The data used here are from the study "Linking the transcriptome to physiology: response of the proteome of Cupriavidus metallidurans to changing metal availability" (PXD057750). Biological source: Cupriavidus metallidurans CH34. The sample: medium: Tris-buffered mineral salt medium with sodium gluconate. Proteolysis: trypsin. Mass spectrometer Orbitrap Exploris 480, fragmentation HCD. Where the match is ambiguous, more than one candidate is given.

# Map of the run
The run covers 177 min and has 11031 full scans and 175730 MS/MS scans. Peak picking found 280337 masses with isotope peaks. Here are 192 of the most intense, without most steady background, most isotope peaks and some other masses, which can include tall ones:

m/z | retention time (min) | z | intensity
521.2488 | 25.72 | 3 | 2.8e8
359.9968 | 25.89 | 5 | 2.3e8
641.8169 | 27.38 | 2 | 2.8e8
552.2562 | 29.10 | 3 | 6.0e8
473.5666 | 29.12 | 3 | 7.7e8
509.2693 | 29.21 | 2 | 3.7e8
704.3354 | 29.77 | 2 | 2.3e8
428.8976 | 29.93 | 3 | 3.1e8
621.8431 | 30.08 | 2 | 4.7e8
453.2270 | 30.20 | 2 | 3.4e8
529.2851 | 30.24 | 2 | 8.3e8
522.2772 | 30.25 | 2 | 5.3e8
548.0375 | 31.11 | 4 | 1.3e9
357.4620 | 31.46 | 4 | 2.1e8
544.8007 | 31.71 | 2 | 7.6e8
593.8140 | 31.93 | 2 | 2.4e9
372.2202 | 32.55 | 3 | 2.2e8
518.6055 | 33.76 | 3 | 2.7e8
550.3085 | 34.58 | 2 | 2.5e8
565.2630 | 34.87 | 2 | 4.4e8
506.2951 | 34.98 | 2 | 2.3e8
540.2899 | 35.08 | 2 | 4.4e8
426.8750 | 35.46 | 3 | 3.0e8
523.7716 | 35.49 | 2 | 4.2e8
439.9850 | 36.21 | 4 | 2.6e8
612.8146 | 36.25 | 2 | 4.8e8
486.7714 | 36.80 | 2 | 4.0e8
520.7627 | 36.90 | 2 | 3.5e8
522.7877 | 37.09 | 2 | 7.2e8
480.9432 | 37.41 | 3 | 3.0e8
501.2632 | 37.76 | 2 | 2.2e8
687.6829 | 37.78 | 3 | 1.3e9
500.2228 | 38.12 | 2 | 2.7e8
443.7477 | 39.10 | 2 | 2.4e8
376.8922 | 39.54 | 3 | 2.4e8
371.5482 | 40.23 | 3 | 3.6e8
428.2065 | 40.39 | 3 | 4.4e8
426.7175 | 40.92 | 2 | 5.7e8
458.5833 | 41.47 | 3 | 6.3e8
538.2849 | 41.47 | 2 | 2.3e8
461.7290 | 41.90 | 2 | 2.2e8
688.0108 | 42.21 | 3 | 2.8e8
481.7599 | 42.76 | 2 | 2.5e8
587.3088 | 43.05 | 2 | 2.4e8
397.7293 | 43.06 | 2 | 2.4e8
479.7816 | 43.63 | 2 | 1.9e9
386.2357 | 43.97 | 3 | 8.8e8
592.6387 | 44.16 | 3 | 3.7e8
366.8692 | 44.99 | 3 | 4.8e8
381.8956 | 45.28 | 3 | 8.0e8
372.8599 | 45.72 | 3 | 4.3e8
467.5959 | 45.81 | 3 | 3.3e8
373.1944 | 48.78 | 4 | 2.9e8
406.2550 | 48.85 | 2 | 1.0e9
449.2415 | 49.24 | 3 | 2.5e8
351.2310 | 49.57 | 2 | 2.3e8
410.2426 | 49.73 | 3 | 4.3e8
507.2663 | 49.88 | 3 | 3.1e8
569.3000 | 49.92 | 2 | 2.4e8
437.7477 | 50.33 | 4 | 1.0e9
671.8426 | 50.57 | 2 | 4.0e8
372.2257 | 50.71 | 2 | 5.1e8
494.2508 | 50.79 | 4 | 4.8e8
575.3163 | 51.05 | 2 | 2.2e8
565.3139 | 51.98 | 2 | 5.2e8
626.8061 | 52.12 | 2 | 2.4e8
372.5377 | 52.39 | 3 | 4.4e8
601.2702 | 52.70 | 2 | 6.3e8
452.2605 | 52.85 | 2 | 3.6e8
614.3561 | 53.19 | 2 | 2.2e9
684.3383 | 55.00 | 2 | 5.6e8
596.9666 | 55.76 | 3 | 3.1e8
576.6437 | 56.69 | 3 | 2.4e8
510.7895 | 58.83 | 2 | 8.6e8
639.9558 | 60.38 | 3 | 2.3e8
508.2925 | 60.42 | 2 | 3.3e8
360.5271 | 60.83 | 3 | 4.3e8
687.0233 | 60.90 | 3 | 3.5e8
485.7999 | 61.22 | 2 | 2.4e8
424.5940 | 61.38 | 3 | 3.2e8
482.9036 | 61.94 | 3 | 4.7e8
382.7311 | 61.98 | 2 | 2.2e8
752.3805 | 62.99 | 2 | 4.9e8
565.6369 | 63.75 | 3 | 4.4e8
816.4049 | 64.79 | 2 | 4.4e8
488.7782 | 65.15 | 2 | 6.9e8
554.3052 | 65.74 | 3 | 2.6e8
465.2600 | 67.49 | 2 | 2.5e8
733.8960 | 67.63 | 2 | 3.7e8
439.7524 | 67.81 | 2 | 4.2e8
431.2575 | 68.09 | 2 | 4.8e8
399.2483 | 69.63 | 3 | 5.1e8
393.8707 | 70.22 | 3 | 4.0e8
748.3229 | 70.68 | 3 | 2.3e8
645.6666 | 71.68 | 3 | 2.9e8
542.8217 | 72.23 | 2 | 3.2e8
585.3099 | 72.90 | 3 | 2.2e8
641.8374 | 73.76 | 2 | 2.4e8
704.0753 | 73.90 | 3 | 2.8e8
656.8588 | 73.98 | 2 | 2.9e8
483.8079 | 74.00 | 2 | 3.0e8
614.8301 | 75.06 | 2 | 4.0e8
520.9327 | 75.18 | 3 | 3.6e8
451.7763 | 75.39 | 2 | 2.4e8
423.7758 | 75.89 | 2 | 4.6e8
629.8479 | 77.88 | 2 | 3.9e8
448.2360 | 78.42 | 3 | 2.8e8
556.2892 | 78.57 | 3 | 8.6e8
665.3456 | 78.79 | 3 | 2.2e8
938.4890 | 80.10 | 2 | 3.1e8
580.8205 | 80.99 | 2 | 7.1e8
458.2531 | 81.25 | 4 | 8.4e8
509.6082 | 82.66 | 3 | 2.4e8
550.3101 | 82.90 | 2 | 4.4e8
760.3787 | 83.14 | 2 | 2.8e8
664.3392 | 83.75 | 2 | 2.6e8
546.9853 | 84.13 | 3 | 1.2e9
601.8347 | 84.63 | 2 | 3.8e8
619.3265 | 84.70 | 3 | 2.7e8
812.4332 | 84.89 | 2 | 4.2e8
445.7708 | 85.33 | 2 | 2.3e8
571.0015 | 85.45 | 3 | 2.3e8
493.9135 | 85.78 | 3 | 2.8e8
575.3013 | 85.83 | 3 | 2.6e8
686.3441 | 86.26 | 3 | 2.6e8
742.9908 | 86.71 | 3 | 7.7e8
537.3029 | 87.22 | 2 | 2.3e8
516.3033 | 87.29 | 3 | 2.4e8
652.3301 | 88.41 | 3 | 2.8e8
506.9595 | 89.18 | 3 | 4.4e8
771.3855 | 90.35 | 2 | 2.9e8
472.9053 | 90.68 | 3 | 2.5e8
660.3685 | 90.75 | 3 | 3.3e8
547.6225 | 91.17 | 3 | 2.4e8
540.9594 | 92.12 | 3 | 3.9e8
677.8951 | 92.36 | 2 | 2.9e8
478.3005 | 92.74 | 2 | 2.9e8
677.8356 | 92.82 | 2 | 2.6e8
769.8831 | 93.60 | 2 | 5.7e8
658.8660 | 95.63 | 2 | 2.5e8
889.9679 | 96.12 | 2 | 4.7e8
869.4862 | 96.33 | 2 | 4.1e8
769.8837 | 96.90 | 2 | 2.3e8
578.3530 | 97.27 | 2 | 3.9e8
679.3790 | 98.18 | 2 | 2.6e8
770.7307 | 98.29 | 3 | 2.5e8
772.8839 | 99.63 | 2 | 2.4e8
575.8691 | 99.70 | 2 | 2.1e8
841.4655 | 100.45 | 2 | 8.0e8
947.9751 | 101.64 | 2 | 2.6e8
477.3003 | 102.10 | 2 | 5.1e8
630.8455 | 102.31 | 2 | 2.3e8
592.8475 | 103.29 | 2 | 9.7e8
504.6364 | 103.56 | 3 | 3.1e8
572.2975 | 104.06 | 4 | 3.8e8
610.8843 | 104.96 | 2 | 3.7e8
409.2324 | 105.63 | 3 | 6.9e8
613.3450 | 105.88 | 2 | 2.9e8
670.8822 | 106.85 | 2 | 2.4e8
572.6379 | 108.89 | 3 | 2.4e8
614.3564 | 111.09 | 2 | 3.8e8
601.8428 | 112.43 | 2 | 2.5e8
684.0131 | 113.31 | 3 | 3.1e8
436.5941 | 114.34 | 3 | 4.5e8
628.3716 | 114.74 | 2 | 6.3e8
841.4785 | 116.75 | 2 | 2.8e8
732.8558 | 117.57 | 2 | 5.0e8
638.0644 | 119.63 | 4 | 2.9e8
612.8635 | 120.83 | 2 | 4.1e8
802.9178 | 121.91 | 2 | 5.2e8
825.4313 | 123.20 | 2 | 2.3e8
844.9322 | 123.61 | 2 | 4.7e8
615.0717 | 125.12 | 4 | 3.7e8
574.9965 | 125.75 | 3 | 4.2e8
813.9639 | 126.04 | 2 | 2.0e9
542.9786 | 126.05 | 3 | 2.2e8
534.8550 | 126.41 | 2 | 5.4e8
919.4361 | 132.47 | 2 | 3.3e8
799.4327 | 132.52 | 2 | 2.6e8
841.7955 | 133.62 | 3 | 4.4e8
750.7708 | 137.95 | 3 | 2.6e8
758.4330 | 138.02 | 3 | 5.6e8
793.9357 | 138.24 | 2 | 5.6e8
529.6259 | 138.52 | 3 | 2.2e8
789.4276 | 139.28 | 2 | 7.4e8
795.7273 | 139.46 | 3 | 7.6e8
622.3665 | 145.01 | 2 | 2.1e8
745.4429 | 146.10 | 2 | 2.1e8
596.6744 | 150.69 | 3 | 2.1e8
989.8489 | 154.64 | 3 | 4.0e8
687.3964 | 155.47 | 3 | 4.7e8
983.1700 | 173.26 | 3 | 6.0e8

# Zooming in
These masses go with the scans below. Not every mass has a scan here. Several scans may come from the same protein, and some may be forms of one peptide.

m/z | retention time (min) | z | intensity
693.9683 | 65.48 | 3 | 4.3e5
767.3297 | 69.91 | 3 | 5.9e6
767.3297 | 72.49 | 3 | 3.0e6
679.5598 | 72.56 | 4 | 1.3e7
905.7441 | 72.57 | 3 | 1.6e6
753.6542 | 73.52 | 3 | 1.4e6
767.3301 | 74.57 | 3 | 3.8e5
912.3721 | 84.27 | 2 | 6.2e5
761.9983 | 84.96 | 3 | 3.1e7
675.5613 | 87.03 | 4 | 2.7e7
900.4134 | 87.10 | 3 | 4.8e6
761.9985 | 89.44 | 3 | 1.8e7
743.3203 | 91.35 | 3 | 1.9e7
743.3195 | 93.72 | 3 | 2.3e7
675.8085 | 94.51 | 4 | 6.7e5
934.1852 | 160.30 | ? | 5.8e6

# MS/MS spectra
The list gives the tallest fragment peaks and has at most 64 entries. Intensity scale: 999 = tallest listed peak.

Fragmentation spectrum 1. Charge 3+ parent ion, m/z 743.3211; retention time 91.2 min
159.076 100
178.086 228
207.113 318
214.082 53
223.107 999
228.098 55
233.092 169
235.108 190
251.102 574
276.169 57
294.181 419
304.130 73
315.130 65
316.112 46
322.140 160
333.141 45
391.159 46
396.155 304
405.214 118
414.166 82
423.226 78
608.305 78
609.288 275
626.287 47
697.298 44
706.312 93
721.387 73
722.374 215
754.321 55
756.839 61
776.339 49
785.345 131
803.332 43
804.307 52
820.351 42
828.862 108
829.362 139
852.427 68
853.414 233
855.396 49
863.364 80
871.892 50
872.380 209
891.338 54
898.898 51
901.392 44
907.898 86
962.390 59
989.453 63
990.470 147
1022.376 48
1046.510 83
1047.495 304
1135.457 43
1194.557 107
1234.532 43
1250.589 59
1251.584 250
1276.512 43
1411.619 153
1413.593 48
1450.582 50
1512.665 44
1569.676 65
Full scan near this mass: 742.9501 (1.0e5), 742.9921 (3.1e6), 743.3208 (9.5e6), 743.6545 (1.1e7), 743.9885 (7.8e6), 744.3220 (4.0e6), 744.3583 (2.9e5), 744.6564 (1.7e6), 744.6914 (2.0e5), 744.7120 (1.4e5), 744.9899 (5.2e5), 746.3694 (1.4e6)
Fragment matches: y2 (294.181) | y3 (423.226) | y5 (609.288) | y6 (722.374) | y7 (853.414) | y8 (990.470) | y9 (1047.495) | y10 (1194.557) | y11 (1251.584) | y11^2 (626.287) | y12 (1411.619) | y12^2 (706.312) | y13 (1512.665) | y13^2 (756.839) | y14 (1569.676) | y14^2 (785.345) | y15^2 (828.862) | y16^2 (872.380) | y17^2 (907.898) | b2 (251.102) | b3 (414.166) | y2-H2O (276.169) | y3-H2O (405.214) | y12-H2O^2 (697.298) | y14-H2O^2 (776.339) | y15-NH3^2 (820.351) | y16-H2O^2 (863.364) | y17-H2O^2 (898.898) | b2-H2O (233.092) | b3-H2O (396.155) | a2 (223.107) | internal-AS (159.076) | internal-YA-CO (207.113) | internal-YA (235.108) | internal-SYA-H2O (304.130) | internal-GEQ[Deamidated] (316.112) | internal-SYA (322.140) | internal-SSGT (333.141) | y15^2 M+1 (829.362)
Assignment: YSYASSGTC[Carbamidomethyl]GFGHMLGEQ[Deamidated]FK 0.99
Protein: Extra-cytoplasmic Solute Receptor protein (bug, Q1LR19)

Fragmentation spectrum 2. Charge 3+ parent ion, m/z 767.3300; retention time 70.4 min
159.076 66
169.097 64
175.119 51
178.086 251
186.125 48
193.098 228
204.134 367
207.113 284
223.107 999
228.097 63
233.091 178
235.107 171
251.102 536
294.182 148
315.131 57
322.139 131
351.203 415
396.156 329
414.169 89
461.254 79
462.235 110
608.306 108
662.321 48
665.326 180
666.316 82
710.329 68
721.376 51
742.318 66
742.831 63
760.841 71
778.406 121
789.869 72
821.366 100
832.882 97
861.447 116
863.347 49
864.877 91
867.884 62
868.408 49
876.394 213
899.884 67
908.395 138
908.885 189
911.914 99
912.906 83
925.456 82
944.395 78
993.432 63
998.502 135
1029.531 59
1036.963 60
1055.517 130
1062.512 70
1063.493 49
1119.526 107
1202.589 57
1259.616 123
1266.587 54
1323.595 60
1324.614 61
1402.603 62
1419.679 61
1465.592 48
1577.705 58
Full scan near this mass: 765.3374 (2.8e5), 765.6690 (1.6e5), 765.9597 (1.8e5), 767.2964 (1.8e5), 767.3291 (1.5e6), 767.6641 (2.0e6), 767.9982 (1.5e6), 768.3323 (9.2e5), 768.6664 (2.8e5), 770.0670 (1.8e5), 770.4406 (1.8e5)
Compared with scan 1, this peptide measures about 72.03 Da heavier. Recurring here: scan 1's b2 and b3. Shifted by that mass: scan 1's y7 to 925.456, y8 to 1062.512, y9 to 1119.526, y10 to 1266.587, y11 to 1323.595.
Fragment matches: y1 (204.134) | y2 (351.203) | y4 (608.306) | y5 (665.326) | y6 (778.406) | y7 (925.456) | y8 (1062.512) | y9 (1119.526) | y10 (1266.587) | y11 (1323.595) | y11^2 (662.321) | y12^2 (742.318) | y14^2 (821.366) | y15^2 (864.877) | y16^2 (908.395) | b2 (251.102) | b3 (414.169) | y1-H2O (186.125) | y3-H2O (461.254) | y3-NH3 (462.235) | y7-CH4SO (861.447) | y8-CH4SO (998.502) | y11-CH4SO (1259.616) | y12-CH4SO^2 (710.329) | y15-CH4SO^2 (832.882) | y16-CH4SO^2 (876.394) | y16-NH3^2 (899.884) | b2-H2O (233.091) | b3-H2O (396.156) | a2 (223.107) | internal-AS (159.076) | internal-YA-CO (207.113) | internal-YA (235.107) | internal-GEQ (315.131) | internal-SYA (322.139)
Assignment: YSYASSGTC[Carbamidomethyl]GFGHM[Oxidation]LGEQFK[Carbamidomethyl] 0.75
Protein: Extra-cytoplasmic Solute Receptor protein (bug, Q1LR19), if the peptide is right

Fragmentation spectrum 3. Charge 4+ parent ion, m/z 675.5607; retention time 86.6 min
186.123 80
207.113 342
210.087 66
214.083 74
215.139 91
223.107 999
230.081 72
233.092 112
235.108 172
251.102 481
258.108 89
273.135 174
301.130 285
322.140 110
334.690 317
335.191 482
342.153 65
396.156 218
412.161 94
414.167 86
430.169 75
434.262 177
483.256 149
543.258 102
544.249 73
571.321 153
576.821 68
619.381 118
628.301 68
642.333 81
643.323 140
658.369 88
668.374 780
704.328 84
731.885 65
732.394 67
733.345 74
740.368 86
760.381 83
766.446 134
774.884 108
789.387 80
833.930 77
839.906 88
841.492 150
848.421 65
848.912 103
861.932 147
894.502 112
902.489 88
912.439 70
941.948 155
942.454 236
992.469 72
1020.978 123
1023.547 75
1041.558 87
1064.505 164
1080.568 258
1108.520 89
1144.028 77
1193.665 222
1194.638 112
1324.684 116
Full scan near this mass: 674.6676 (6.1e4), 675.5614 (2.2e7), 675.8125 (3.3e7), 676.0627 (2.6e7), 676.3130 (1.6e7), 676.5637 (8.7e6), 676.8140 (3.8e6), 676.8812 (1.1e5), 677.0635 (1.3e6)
Relative to scan 1, this peptide measures about 471.27 Da heavier. Shared peaks include scan 1's b2 and b3. Moved by the same mass, divided by the ion's charge: that scan's y3 to 894.502 (y7 here), y5 to 1080.568 (y9 here), y6 to 1193.665 (y10 here), y7 to 1324.684 (y11 here), y11^2 to 861.932 (y15^2 here).
Fragment matches: y3 (335.191) | y4 (434.262) | y5 (619.381) | y6 (766.446) | y7 (894.502) | y8 (1023.547) | y9 (1080.568) | y10 (1193.665) | y11 (1324.684) | y15^2 (861.932) | y16^2 (941.948) | y16^3 (628.301) | y17^2 (992.469) | y18^2 (1020.978) | y19^2 (1064.505) | b2 (251.102) | b3 (414.167) | b2-H2O (233.092) | b3-H2O (396.156) | a2 (223.107) | internal-YA-CO (207.113) | internal-YA (235.108) | internal-EQ (258.108) | internal-SYA (322.140) | internal-FGH (342.153) | y16^2 M+1 (942.454)
Assignment: YSYASSGTC[Carbamidomethyl]GFGHMLGEQFK[Carbamidomethyl]VSTK 0.90
Protein: Extra-cytoplasmic Solute Receptor protein (bug, Q1LR19)

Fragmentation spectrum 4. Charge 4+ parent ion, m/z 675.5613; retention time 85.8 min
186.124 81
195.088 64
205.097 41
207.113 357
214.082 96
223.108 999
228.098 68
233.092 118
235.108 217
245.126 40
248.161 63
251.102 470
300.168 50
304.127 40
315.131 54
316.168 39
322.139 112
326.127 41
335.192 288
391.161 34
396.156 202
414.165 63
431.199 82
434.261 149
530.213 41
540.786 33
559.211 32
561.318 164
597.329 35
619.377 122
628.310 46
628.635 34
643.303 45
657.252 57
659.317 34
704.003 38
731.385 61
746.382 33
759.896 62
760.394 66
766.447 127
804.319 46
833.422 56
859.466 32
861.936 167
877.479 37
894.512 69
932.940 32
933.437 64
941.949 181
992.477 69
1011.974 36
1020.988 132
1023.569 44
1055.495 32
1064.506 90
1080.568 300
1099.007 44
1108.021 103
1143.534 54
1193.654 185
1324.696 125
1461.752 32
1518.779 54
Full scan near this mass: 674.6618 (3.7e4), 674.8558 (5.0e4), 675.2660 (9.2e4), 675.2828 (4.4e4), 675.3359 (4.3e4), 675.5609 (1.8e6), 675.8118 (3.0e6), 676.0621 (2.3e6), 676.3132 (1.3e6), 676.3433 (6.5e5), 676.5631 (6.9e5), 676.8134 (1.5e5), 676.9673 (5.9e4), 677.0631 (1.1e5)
Same precursor as scan 3. Recurring here: scan 3's y10, y11, y15^2, y16^2, y16^3, y17^2, y18^2 and y19^2.
Fragment matches: y2 (248.161) | y3 (335.192) | y4 (434.261) | y5 (619.377) | y6 (766.447) | y7 (894.512) | y9 (1080.568) | y9^2 (540.786) | y10 (1193.654) | y10^2 (597.329) | y11 (1324.696) | y12 (1461.752) | y12^2 (731.385) | y13 (1518.779) | y13^2 (759.896) | y14^2 (833.422) | y15^2 (861.936) | y16^2 (941.949) | y16^3 (628.310) | y17^2 (992.477) | y18^2 (1020.988) | y19^2 (1064.506) | y20^2 (1108.021) | y21^2 (1143.534) | b2 (251.102) | b3 (414.165) | y7-NH3 (877.479) | y16-H2O^2 (932.940) | y16-NH3^2 (933.437) | y18-H2O^2 (1011.974) | y19-H2O^2 (1055.495) | y20-H2O^2 (1099.007) | b2-H2O (233.092) | b3-H2O (396.156) | a2 (223.108) | internal-GH (195.088) | internal-GF (205.097) | internal-YA-CO (207.113) | internal-YA (235.108) | internal-SYA-H2O (304.127) | internal-GEQ (315.131) | internal-SYA (322.139) | internal-GHM (326.127) | internal-MLGE (431.199) | y13^2 M+1 (760.394)
Assignment: YSYASSGTC[Carbamidomethyl]GFGHMLGEQFK[Carbamidomethyl]VSTK 0.90
Protein: Extra-cytoplasmic Solute Receptor protein (bug, Q1LR19)

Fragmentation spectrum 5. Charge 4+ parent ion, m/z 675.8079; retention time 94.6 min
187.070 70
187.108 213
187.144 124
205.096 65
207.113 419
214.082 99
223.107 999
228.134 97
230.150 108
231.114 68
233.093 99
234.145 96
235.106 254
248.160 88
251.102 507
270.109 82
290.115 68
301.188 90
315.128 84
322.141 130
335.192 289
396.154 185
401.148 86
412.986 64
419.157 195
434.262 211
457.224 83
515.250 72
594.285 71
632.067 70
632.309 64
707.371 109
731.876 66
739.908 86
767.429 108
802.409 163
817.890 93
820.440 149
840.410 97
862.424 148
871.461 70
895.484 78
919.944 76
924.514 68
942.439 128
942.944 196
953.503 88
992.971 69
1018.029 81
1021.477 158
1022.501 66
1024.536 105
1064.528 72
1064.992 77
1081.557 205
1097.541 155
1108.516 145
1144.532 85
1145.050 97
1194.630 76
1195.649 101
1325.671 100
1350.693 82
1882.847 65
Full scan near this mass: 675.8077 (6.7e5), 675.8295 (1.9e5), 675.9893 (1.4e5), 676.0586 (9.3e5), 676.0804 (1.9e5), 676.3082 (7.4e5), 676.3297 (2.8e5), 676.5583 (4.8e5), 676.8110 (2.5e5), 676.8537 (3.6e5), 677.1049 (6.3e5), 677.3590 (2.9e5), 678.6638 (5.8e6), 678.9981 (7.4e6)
Against scan 4, this peptide measures about 0.99 Da heavier. Recurring here: that scan's b2, y2, y3 and y4. Moved by the same mass: that scan's y6 to 767.429, y7 to 895.484, y9 to 1081.557, y10 to 1194.630, y11 to 1325.671.
Fragment matches: y2 (248.160) | y3 (335.192) | y4 (434.262) | y6 (767.429) | y7 (895.484) | y8 (1024.536) | y9 (1081.557) | y10 (1194.630) | y11 (1325.671) | y12^2 (731.876) | y15^2 (862.424) | y16^2 (942.439) | y17^2 (992.971) | y18^2 (1021.477) | y19^2 (1064.992) | y20^2 (1108.516) | b2 (251.102) | y2-H2O (230.150) | y9-NH3 (1064.528) | b2-H2O (233.093) | b3-H2O (396.154) | a2 (223.107) | internal-GE (187.070) | internal-VS (187.108) | internal-GF (205.096) | internal-YA-CO (207.113) | internal-YA (235.106) | internal-GEQ (315.128) | internal-SYA (322.141) | y16^2 M+1 (942.944)
Assignment: YSYASSGTC[Carbamidomethyl]GFGHMLGEQFK[Carboxymethyl]VSTK 0.75
Protein: Extra-cytoplasmic Solute Receptor protein (bug, Q1LR19), if the peptide is right

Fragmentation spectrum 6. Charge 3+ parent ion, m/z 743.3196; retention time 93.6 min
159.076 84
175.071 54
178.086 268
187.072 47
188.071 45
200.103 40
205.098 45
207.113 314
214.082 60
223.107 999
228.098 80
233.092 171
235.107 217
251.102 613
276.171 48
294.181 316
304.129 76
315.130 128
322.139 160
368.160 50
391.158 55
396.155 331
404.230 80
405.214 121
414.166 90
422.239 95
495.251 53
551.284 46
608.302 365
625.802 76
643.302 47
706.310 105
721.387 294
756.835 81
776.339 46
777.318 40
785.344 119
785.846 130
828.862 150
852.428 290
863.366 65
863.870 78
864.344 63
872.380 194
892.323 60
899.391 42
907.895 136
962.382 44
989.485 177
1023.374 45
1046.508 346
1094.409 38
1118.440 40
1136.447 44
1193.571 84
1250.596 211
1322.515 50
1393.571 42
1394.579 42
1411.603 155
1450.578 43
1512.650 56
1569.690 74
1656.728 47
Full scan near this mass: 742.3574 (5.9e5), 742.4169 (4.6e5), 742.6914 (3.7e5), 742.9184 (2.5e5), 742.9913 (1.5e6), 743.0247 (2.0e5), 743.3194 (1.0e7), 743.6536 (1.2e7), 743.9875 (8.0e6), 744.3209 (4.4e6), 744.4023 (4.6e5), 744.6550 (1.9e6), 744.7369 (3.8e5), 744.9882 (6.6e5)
Fragment matches: -
Assignment: no confident match

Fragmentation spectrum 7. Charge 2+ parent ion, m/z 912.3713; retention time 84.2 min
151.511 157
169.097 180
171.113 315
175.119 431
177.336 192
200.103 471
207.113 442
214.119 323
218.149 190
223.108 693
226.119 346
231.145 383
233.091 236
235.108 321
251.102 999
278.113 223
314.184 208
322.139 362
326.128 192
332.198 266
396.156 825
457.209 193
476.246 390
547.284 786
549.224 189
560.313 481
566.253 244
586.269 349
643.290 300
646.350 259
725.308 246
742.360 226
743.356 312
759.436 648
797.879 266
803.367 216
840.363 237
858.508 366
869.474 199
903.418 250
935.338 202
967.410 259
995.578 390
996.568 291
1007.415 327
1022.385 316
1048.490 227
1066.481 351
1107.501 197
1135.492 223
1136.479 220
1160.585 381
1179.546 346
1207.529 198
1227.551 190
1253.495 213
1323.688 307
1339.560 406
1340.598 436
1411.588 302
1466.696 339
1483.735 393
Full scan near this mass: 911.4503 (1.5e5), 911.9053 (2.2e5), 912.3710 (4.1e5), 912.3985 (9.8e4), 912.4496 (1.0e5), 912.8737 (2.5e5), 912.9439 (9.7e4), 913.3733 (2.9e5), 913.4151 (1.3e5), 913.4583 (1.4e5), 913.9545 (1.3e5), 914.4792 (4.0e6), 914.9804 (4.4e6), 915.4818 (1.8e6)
Relative to scan 4, this peptide measures about 875.49 Da lighter. The peaks in common include scan 4's b2. Moved by the same mass: that scan's y12 to 586.269 (y5 here), y13 to 643.290 (y6 here).
Fragment matches: y5 (586.269) | y6 (643.290) | y9 (1007.415) | y13 (1339.560) | b2 (251.102) | b2-H2O (233.091) | b3-H2O (396.156) | a2 (223.108) | internal-SYA (322.139) | internal-GHM (326.128)
Assignment: YSYASSGTC[Carbamidomethyl]GFGHMLGE 0.90
Protein: Extra-cytoplasmic Solute Receptor protein (bug, Q1LR19)

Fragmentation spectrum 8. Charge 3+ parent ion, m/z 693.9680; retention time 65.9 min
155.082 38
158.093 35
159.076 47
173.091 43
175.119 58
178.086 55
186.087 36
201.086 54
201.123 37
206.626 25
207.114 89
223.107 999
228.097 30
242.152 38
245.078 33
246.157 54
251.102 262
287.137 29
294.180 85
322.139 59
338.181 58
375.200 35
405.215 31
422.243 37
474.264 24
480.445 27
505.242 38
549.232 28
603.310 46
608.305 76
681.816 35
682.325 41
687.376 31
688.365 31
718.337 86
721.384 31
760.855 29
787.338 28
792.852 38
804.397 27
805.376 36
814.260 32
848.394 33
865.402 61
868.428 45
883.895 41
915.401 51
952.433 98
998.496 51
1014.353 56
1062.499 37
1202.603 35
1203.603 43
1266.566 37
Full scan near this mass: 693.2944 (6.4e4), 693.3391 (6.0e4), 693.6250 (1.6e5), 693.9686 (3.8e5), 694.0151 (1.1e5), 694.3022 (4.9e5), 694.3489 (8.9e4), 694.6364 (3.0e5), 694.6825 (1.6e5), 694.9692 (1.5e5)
Fragment matches: y2 (294.180) | y3 (422.243) | y5 (608.305) | y6 (721.384) | y7 (868.428) | y9 (1062.499) | y14^2 (792.852) | y17^2 (915.401) | b2 (251.102) | b3 (322.139) | y3-NH3 (405.215) | y14-CH4SO^2 (760.855) | a2 (223.107) | internal-AS (159.076)
Assignment: SYASSGTC[Carbamidomethyl]GFGHM[Oxidation]LGEQFK 0.98
Protein: Extra-cytoplasmic Solute Receptor protein (bug, Q1LR19)

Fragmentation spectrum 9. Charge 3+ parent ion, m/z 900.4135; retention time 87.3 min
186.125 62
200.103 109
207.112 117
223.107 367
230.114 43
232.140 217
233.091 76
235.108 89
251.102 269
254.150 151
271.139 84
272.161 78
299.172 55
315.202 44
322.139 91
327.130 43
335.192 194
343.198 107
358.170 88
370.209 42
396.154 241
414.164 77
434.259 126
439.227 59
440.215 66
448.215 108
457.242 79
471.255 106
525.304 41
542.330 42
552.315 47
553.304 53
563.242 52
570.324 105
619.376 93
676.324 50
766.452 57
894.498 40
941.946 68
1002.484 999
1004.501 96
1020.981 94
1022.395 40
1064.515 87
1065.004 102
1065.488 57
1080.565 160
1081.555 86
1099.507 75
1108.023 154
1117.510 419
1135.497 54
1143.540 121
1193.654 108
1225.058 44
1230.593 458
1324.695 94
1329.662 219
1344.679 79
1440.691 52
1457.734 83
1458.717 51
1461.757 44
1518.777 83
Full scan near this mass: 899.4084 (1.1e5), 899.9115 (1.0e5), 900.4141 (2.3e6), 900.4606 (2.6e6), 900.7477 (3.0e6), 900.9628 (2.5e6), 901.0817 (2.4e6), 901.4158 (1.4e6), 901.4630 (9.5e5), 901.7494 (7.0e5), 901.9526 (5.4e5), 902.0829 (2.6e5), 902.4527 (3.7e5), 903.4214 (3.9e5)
The same neutral mass as scan 4, at another charge, but 2 min later. Recurring here: that scan's y11, y12, y13, y16^2, y18^2, y19^2, y20^2 and y21^2.
Fragment matches: y3 (335.192) | y4 (434.259) | y5 (619.376) | y6 (766.452) | y7 (894.498) | y9 (1080.565) | y10 (1193.654) | y11 (1324.695) | y12 (1461.757) | y13 (1518.777) | y16^2 (941.946) | y18^2 (1020.981) | y19^2 (1064.515) | y20^2 (1108.023) | y21^2 (1143.540) | y22^2 (1225.058) | b2 (251.102) | b3 (414.164) | y20-NH3^2 (1099.507) | b2-H2O (233.091) | b3-H2O (396.154) | a2 (223.107) | internal-SYA (322.139)
Assignment: YSYASSGTC[Carbamidomethyl]GFGHMLGEQFK[Carbamidomethyl]VSTK 0.90
Protein: Extra-cytoplasmic Solute Receptor protein (bug, Q1LR19)

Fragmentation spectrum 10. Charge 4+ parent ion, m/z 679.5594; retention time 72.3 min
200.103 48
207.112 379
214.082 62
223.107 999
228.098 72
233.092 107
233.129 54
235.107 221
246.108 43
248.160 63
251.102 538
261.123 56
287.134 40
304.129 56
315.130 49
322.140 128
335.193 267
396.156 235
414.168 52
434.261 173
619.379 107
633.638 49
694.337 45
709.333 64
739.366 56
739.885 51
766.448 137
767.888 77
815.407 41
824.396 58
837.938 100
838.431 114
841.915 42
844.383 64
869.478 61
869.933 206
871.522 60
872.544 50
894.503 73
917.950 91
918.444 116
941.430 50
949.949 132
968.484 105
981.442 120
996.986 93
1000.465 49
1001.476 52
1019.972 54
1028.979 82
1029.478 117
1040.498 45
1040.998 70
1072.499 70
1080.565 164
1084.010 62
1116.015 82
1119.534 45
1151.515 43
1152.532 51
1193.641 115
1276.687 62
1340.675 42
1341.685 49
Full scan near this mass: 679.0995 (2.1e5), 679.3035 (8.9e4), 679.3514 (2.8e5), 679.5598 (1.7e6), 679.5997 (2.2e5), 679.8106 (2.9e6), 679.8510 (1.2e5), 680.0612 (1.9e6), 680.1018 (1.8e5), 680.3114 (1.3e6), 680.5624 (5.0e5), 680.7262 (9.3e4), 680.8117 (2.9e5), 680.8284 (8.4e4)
Compared with scan 9, this peptide measures about 15.99 Da heavier. Shared peaks include scan 9's b3, y3, y4, y5, y6, y7, y9 and y10. Moved by the same mass, divided by the ion's charge: that scan's y11 to 1340.675, y16^2 to 949.949, y18^2 to 1028.979, y19^2 to 1072.499, y20^2 to 1116.015.
Fragment matches: y2 (248.160) | y3 (335.193) | y4 (434.261) | y5 (619.379) | y6 (766.448) | y7 (894.503) | y9 (1080.565) | y10 (1193.641) | y11 (1340.675) | y12^2 (739.366) | y13^2 (767.888) | y15^2 (869.933) | y16^2 (949.949) | y16^3 (633.638) | y17^2 (1000.465) | y18^2 (1028.979) | y19^2 (1072.499) | y20^2 (1116.015) | y21^2 (1151.515) | b2 (251.102) | b3 (414.168) | y11-CH4SO (1276.687) | y15-CH4SO^2 (837.938) | y16-CH4SO^2 (917.950) | y16-NH3^2 (941.430) | y18-CH4SO^2 (996.986) | y18-H2O^2 (1019.972) | y19-CH4SO^2 (1040.498) | y20-CH4SO^2 (1084.010) | y21-CH4SO^2 (1119.534) | b2-H2O (233.092) | b3-H2O (396.156) | a2 (223.107) | internal-YA-CO (207.112) | internal-ASS-H2O (228.098) | internal-YA (235.107) | internal-ASS (246.108) | internal-SYA-H2O (304.129) | internal-GEQ (315.130) | internal-SYA (322.140) | y16-CH4SO^2 M+1 (918.444) | y18^2 M+1 (1029.478) | y19-CH4SO^2 M+1 (1040.998) | y11 M+1 (1341.685)
Assignment: YSYASSGTC[Carbamidomethyl]GFGHM[Oxidation]LGEQFK[Carbamidomethyl]VSTK 0.90
Protein: Extra-cytoplasmic Solute Receptor protein (bug, Q1LR19)

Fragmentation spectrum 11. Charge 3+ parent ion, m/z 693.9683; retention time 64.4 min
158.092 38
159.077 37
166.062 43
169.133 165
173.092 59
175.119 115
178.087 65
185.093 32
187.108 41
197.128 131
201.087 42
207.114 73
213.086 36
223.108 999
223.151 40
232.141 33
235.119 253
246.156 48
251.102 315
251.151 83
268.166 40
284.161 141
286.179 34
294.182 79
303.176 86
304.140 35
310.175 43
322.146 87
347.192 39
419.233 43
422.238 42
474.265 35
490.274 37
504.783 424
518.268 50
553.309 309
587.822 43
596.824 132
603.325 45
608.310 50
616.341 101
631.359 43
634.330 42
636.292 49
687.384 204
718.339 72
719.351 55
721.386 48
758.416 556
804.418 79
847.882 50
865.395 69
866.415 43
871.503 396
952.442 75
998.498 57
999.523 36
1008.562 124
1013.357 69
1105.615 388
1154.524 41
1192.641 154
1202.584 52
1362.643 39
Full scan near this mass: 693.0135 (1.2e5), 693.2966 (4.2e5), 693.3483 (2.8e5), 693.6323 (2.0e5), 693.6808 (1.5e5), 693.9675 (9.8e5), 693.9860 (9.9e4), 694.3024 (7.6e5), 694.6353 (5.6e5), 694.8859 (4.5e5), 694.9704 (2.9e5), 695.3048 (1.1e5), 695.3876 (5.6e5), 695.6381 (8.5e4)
Same precursor as scan 8, but 2 min earlier. Recurring here: that scan's b2, b3, y2, y3, y5 and y6.
Fragment matches: y2 (294.182) | y3 (422.238) | y5 (608.310) | y6 (721.386) | b2 (251.102) | b3 (322.146) | y9-CH4SO (998.498) | a2 (223.108)
Assignment: SYASSGTC[Carbamidomethyl]GFGHM[Oxidation]LGEQFK 0.55
Protein: Extra-cytoplasmic Solute Receptor protein (bug, Q1LR19), if the peptide is right

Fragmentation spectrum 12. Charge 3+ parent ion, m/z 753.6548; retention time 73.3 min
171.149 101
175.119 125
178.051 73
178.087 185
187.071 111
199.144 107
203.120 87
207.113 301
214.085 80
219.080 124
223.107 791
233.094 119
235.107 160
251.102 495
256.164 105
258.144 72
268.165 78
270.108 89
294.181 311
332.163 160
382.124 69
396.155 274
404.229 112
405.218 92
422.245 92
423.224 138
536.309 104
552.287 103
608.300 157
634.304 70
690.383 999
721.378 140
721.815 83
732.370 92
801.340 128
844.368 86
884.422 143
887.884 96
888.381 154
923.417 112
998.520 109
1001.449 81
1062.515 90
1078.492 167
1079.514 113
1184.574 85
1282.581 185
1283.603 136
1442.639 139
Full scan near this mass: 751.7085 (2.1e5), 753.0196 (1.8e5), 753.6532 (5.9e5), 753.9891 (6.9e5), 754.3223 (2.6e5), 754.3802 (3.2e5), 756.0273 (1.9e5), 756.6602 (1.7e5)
Against scan 1, the neutral mass is about 31.00 Da heavier. The peaks in common include that scan's b2 and y2. Moved by the same mass, divided by the ion's charge: scan 1's y7 to 884.422, y9 to 1078.492, y11 to 1282.581, y12 to 1442.639, y12^2 to 721.815.
Fragment matches: y2 (294.181) | y3 (422.245) | y5 (608.300) | y6 (721.378) | y7 (884.422) | y9 (1078.492) | y11 (1282.581) | y12 (1442.639) | y12^2 (721.815) | y15^2 (844.368) | y16^2 (887.884) | b2 (251.102) | y3-H2O (404.229) | y3-NH3 (405.218) | b2-H2O (233.094) | b3-H2O (396.155) | a2 (223.107) | internal-GE (187.071) | internal-YA-CO (207.113) | internal-YA (235.107) | y16^2 M+1 (888.381)
Assignment: YSYASSGTC[Carbamidomethyl]GFGHM[Dioxidation]LGEQFK 0.90
Protein: Extra-cytoplasmic Solute Receptor protein (bug, Q1LR19)

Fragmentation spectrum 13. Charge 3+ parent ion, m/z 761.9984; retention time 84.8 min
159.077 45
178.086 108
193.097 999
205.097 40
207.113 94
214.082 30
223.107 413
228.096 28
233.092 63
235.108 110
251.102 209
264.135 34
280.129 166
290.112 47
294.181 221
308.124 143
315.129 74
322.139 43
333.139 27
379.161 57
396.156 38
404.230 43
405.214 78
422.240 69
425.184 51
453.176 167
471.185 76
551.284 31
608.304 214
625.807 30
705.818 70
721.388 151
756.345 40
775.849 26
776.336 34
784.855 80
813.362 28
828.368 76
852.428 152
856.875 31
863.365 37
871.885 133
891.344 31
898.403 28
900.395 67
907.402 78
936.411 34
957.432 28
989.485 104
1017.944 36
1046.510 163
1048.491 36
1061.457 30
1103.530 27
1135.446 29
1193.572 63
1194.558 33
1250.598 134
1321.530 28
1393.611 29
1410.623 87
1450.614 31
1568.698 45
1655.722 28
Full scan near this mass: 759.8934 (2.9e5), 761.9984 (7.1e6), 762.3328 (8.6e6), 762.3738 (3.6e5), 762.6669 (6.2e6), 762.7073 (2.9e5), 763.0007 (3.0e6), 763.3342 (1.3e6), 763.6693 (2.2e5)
Compared with scan 12, this peptide measures about 25.03 Da heavier. The peaks in common include scan 12's y2, y3, y5 and y6.
Fragment matches: y2 (294.181) | y3 (422.240) | y4 (551.284) | y5 (608.304) | y6 (721.388) | y7 (852.428) | y8 (989.485) | y9 (1046.510) | y10 (1193.572) | y11 (1250.598) | y11^2 (625.807) | y12 (1410.623) | y12^2 (705.818) | y13^2 (756.345) | y14 (1568.698) | y14^2 (784.855) | y15 (1655.722) | y15^2 (828.368) | y16^2 (871.885) | y17^2 (907.402) | b2 (308.124) | b3 (471.185) | y3-H2O (404.230) | y3-NH3 (405.214) | y12-NH3 (1393.611) | y14-H2O^2 (775.849) | y14-NH3^2 (776.336) | y16-NH3^2 (863.365) | y17-H2O^2 (898.403) | b2-H2O (290.112) | b3-H2O (453.176) | a1 (193.097) | a2 (280.129) | internal-AS (159.077) | internal-GF (205.097) | internal-YA-CO (207.113) | internal-SY-CO (223.107) | internal-SY-H2O (233.092) | internal-YA (235.108) | internal-SY (251.102) | internal-GEQ (315.129) | internal-SYA (322.139) | internal-SSGT (333.139)
Assignment: [Carbamidomethyl]-YSYASSGTC[Carbamidomethyl]GFGHMLGEQFK 0.70
Protein: Extra-cytoplasmic Solute Receptor protein (bug, Q1LR19), if the peptide is right

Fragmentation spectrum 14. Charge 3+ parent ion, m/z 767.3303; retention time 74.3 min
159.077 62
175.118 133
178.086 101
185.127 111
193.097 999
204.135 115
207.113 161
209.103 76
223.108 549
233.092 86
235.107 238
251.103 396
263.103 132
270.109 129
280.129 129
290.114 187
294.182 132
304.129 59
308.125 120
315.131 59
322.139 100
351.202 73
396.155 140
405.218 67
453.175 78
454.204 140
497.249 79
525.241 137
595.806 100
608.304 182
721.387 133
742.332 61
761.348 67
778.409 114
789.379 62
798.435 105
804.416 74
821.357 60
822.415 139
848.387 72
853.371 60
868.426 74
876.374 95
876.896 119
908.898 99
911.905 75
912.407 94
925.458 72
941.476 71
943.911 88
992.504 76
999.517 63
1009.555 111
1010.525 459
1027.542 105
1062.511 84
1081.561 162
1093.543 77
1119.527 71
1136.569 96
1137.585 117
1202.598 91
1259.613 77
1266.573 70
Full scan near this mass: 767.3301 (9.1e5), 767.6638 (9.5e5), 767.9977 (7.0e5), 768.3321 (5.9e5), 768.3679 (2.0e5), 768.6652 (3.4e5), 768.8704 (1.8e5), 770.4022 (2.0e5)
Relative to scan 8, this peptide measures about 220.09 Da heavier. Shared peaks include that scan's y2, y5, y6 and y7.
Fragment matches: y2 (294.182) | y5 (608.304) | y6 (721.387) | y7 (868.426) | y8 (1062.511) | y9 (1119.527) | y12^2 (742.332) | y14^2 (821.357) | y17^2 (943.911) | b2 (251.103) | y3-NH3 (405.218) | y10-CH4SO (1202.598) | y11-CH4SO (1259.613) | b2-H2O (233.092) | b3-H2O (396.155) | a2 (223.108) | internal-SYA-H2O (304.129) | internal-GEQ (315.131) | internal-SYA (322.139)
Assignment: YSYASSGTC[Carbamidomethyl]GFGH[Carbamidomethyl]M[Oxidation]LGEQFK 0.75
Protein: Extra-cytoplasmic Solute Receptor protein (bug, Q1LR19), if the peptide is right

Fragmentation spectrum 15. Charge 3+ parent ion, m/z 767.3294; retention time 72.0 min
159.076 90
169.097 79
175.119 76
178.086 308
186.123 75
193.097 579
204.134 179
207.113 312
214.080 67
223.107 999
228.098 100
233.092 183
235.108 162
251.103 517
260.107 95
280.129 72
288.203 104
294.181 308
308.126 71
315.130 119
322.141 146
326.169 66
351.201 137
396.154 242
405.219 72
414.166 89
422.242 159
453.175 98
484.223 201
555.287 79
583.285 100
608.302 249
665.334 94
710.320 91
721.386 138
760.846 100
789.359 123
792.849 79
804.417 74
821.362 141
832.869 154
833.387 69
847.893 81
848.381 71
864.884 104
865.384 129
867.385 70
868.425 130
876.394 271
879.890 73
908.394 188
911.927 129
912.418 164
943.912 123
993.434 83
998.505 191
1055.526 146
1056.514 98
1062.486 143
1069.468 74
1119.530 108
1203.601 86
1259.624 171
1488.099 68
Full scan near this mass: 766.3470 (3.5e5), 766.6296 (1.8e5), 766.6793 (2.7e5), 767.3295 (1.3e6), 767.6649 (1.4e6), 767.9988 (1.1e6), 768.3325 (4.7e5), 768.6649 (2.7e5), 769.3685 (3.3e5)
Against scan 8, the neutral mass is about 220.08 Da heavier. The peaks in common include that scan's y2, y3, y5, y6 and y7.
Fragment matches: y2 (294.181) | y3 (422.242) | y5 (608.302) | y6 (721.386) | y7 (868.425) | y9 (1119.530) | y13^2 (792.849) | y14^2 (821.362) | y15^2 (864.884) | y16^2 (908.394) | y17^2 (943.912) | b2 (251.103) | b3 (414.166) | y3-NH3 (405.219) | y8-CH4SO (998.505) | y9-CH4SO (1055.526) | y11-CH4SO (1259.624) | y14-CH4SO^2 (789.359) | y16-CH4SO^2 (876.394) | b2-H2O (233.092) | b3-H2O (396.154) | a2 (223.107) | internal-AS (159.076) | internal-YA-CO (207.113) | internal-YA (235.108) | internal-GEQ (315.130) | internal-SYA (322.141) | y15^2 M+1 (865.384)
Assignment: YSYASSGTC[Carbamidomethyl]GFGH[Carbamidomethyl]M[Oxidation]LGEQFK 0.75
Protein: Extra-cytoplasmic Solute Receptor protein (bug, Q1LR19), if the peptide is right

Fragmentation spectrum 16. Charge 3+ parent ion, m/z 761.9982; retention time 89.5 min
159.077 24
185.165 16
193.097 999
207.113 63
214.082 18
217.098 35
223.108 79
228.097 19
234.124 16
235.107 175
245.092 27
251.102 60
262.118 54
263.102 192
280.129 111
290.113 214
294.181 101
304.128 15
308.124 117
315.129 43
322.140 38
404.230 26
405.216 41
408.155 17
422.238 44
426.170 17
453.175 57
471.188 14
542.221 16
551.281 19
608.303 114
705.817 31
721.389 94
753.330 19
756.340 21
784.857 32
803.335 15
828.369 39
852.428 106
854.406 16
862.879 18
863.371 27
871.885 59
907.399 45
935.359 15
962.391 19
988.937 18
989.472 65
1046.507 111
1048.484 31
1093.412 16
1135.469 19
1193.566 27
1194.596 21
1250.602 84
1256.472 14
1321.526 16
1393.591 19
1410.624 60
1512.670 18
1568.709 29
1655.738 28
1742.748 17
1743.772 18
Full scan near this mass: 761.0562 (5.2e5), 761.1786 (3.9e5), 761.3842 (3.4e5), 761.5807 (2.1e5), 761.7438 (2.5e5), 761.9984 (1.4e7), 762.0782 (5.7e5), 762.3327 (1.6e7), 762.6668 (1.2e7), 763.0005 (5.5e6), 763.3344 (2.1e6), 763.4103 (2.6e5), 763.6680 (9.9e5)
Fragment matches: -
Assignment: not identified

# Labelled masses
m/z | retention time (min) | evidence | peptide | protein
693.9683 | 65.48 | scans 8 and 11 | SYASSGTC[Carbamidomethyl]GFGHM[Oxidation]LGEQFK | bug
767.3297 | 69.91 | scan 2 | YSYASSGTC[Carbamidomethyl]GFGHM[Oxidation]LGEQFK[Carbamidomethyl] (uncertain) | bug, if the peptide is right
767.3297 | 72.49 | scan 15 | YSYASSGTC[Carbamidomethyl]GFGH[Carbamidomethyl]M[Oxidation]LGEQFK (uncertain) | bug, if the peptide is right
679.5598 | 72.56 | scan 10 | YSYASSGTC[Carbamidomethyl]GFGHM[Oxidation]LGEQFK[Carbamidomethyl]VSTK | bug
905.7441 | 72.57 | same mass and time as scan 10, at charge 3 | YSYASSGTC[Carbamidomethyl]GFGHM[Oxidation]LGEQFK[Carbamidomethyl]VSTK | bug
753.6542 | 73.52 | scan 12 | YSYASSGTC[Carbamidomethyl]GFGHM[Dioxidation]LGEQFK | bug
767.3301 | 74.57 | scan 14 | YSYASSGTC[Carbamidomethyl]GFGH[Carbamidomethyl]M[Oxidation]LGEQFK (uncertain) | bug, if the peptide is right
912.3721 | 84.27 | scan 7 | YSYASSGTC[Carbamidomethyl]GFGHMLGE | bug
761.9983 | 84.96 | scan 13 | [Carbamidomethyl]-YSYASSGTC[Carbamidomethyl]GFGHMLGEQFK (uncertain) | bug, if the peptide is right
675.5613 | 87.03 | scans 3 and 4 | YSYASSGTC[Carbamidomethyl]GFGHMLGEQFK[Carbamidomethyl]VSTK | bug
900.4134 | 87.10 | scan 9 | YSYASSGTC[Carbamidomethyl]GFGHMLGEQFK[Carbamidomethyl]VSTK | bug
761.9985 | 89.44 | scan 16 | unassigned | -
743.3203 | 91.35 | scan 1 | YSYASSGTC[Carbamidomethyl]GFGHMLGEQ[Deamidated]FK | bug
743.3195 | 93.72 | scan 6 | unassigned | -
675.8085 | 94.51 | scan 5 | YSYASSGTC[Carbamidomethyl]GFGHMLGEQFK[Carboxymethyl]VSTK (uncertain) | bug, if the peptide is right
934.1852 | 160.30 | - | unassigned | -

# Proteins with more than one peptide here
- Scans 1, 3, 4, 7, 8, 9, 10 and 12: 4 peptides of Extra-cytoplasmic Solute Receptor protein (bug, Q1LR19). These scans cover residues 155-178 of its 326 residues. Scans 2, 5, 11, 13, 14 and 15 may belong here too.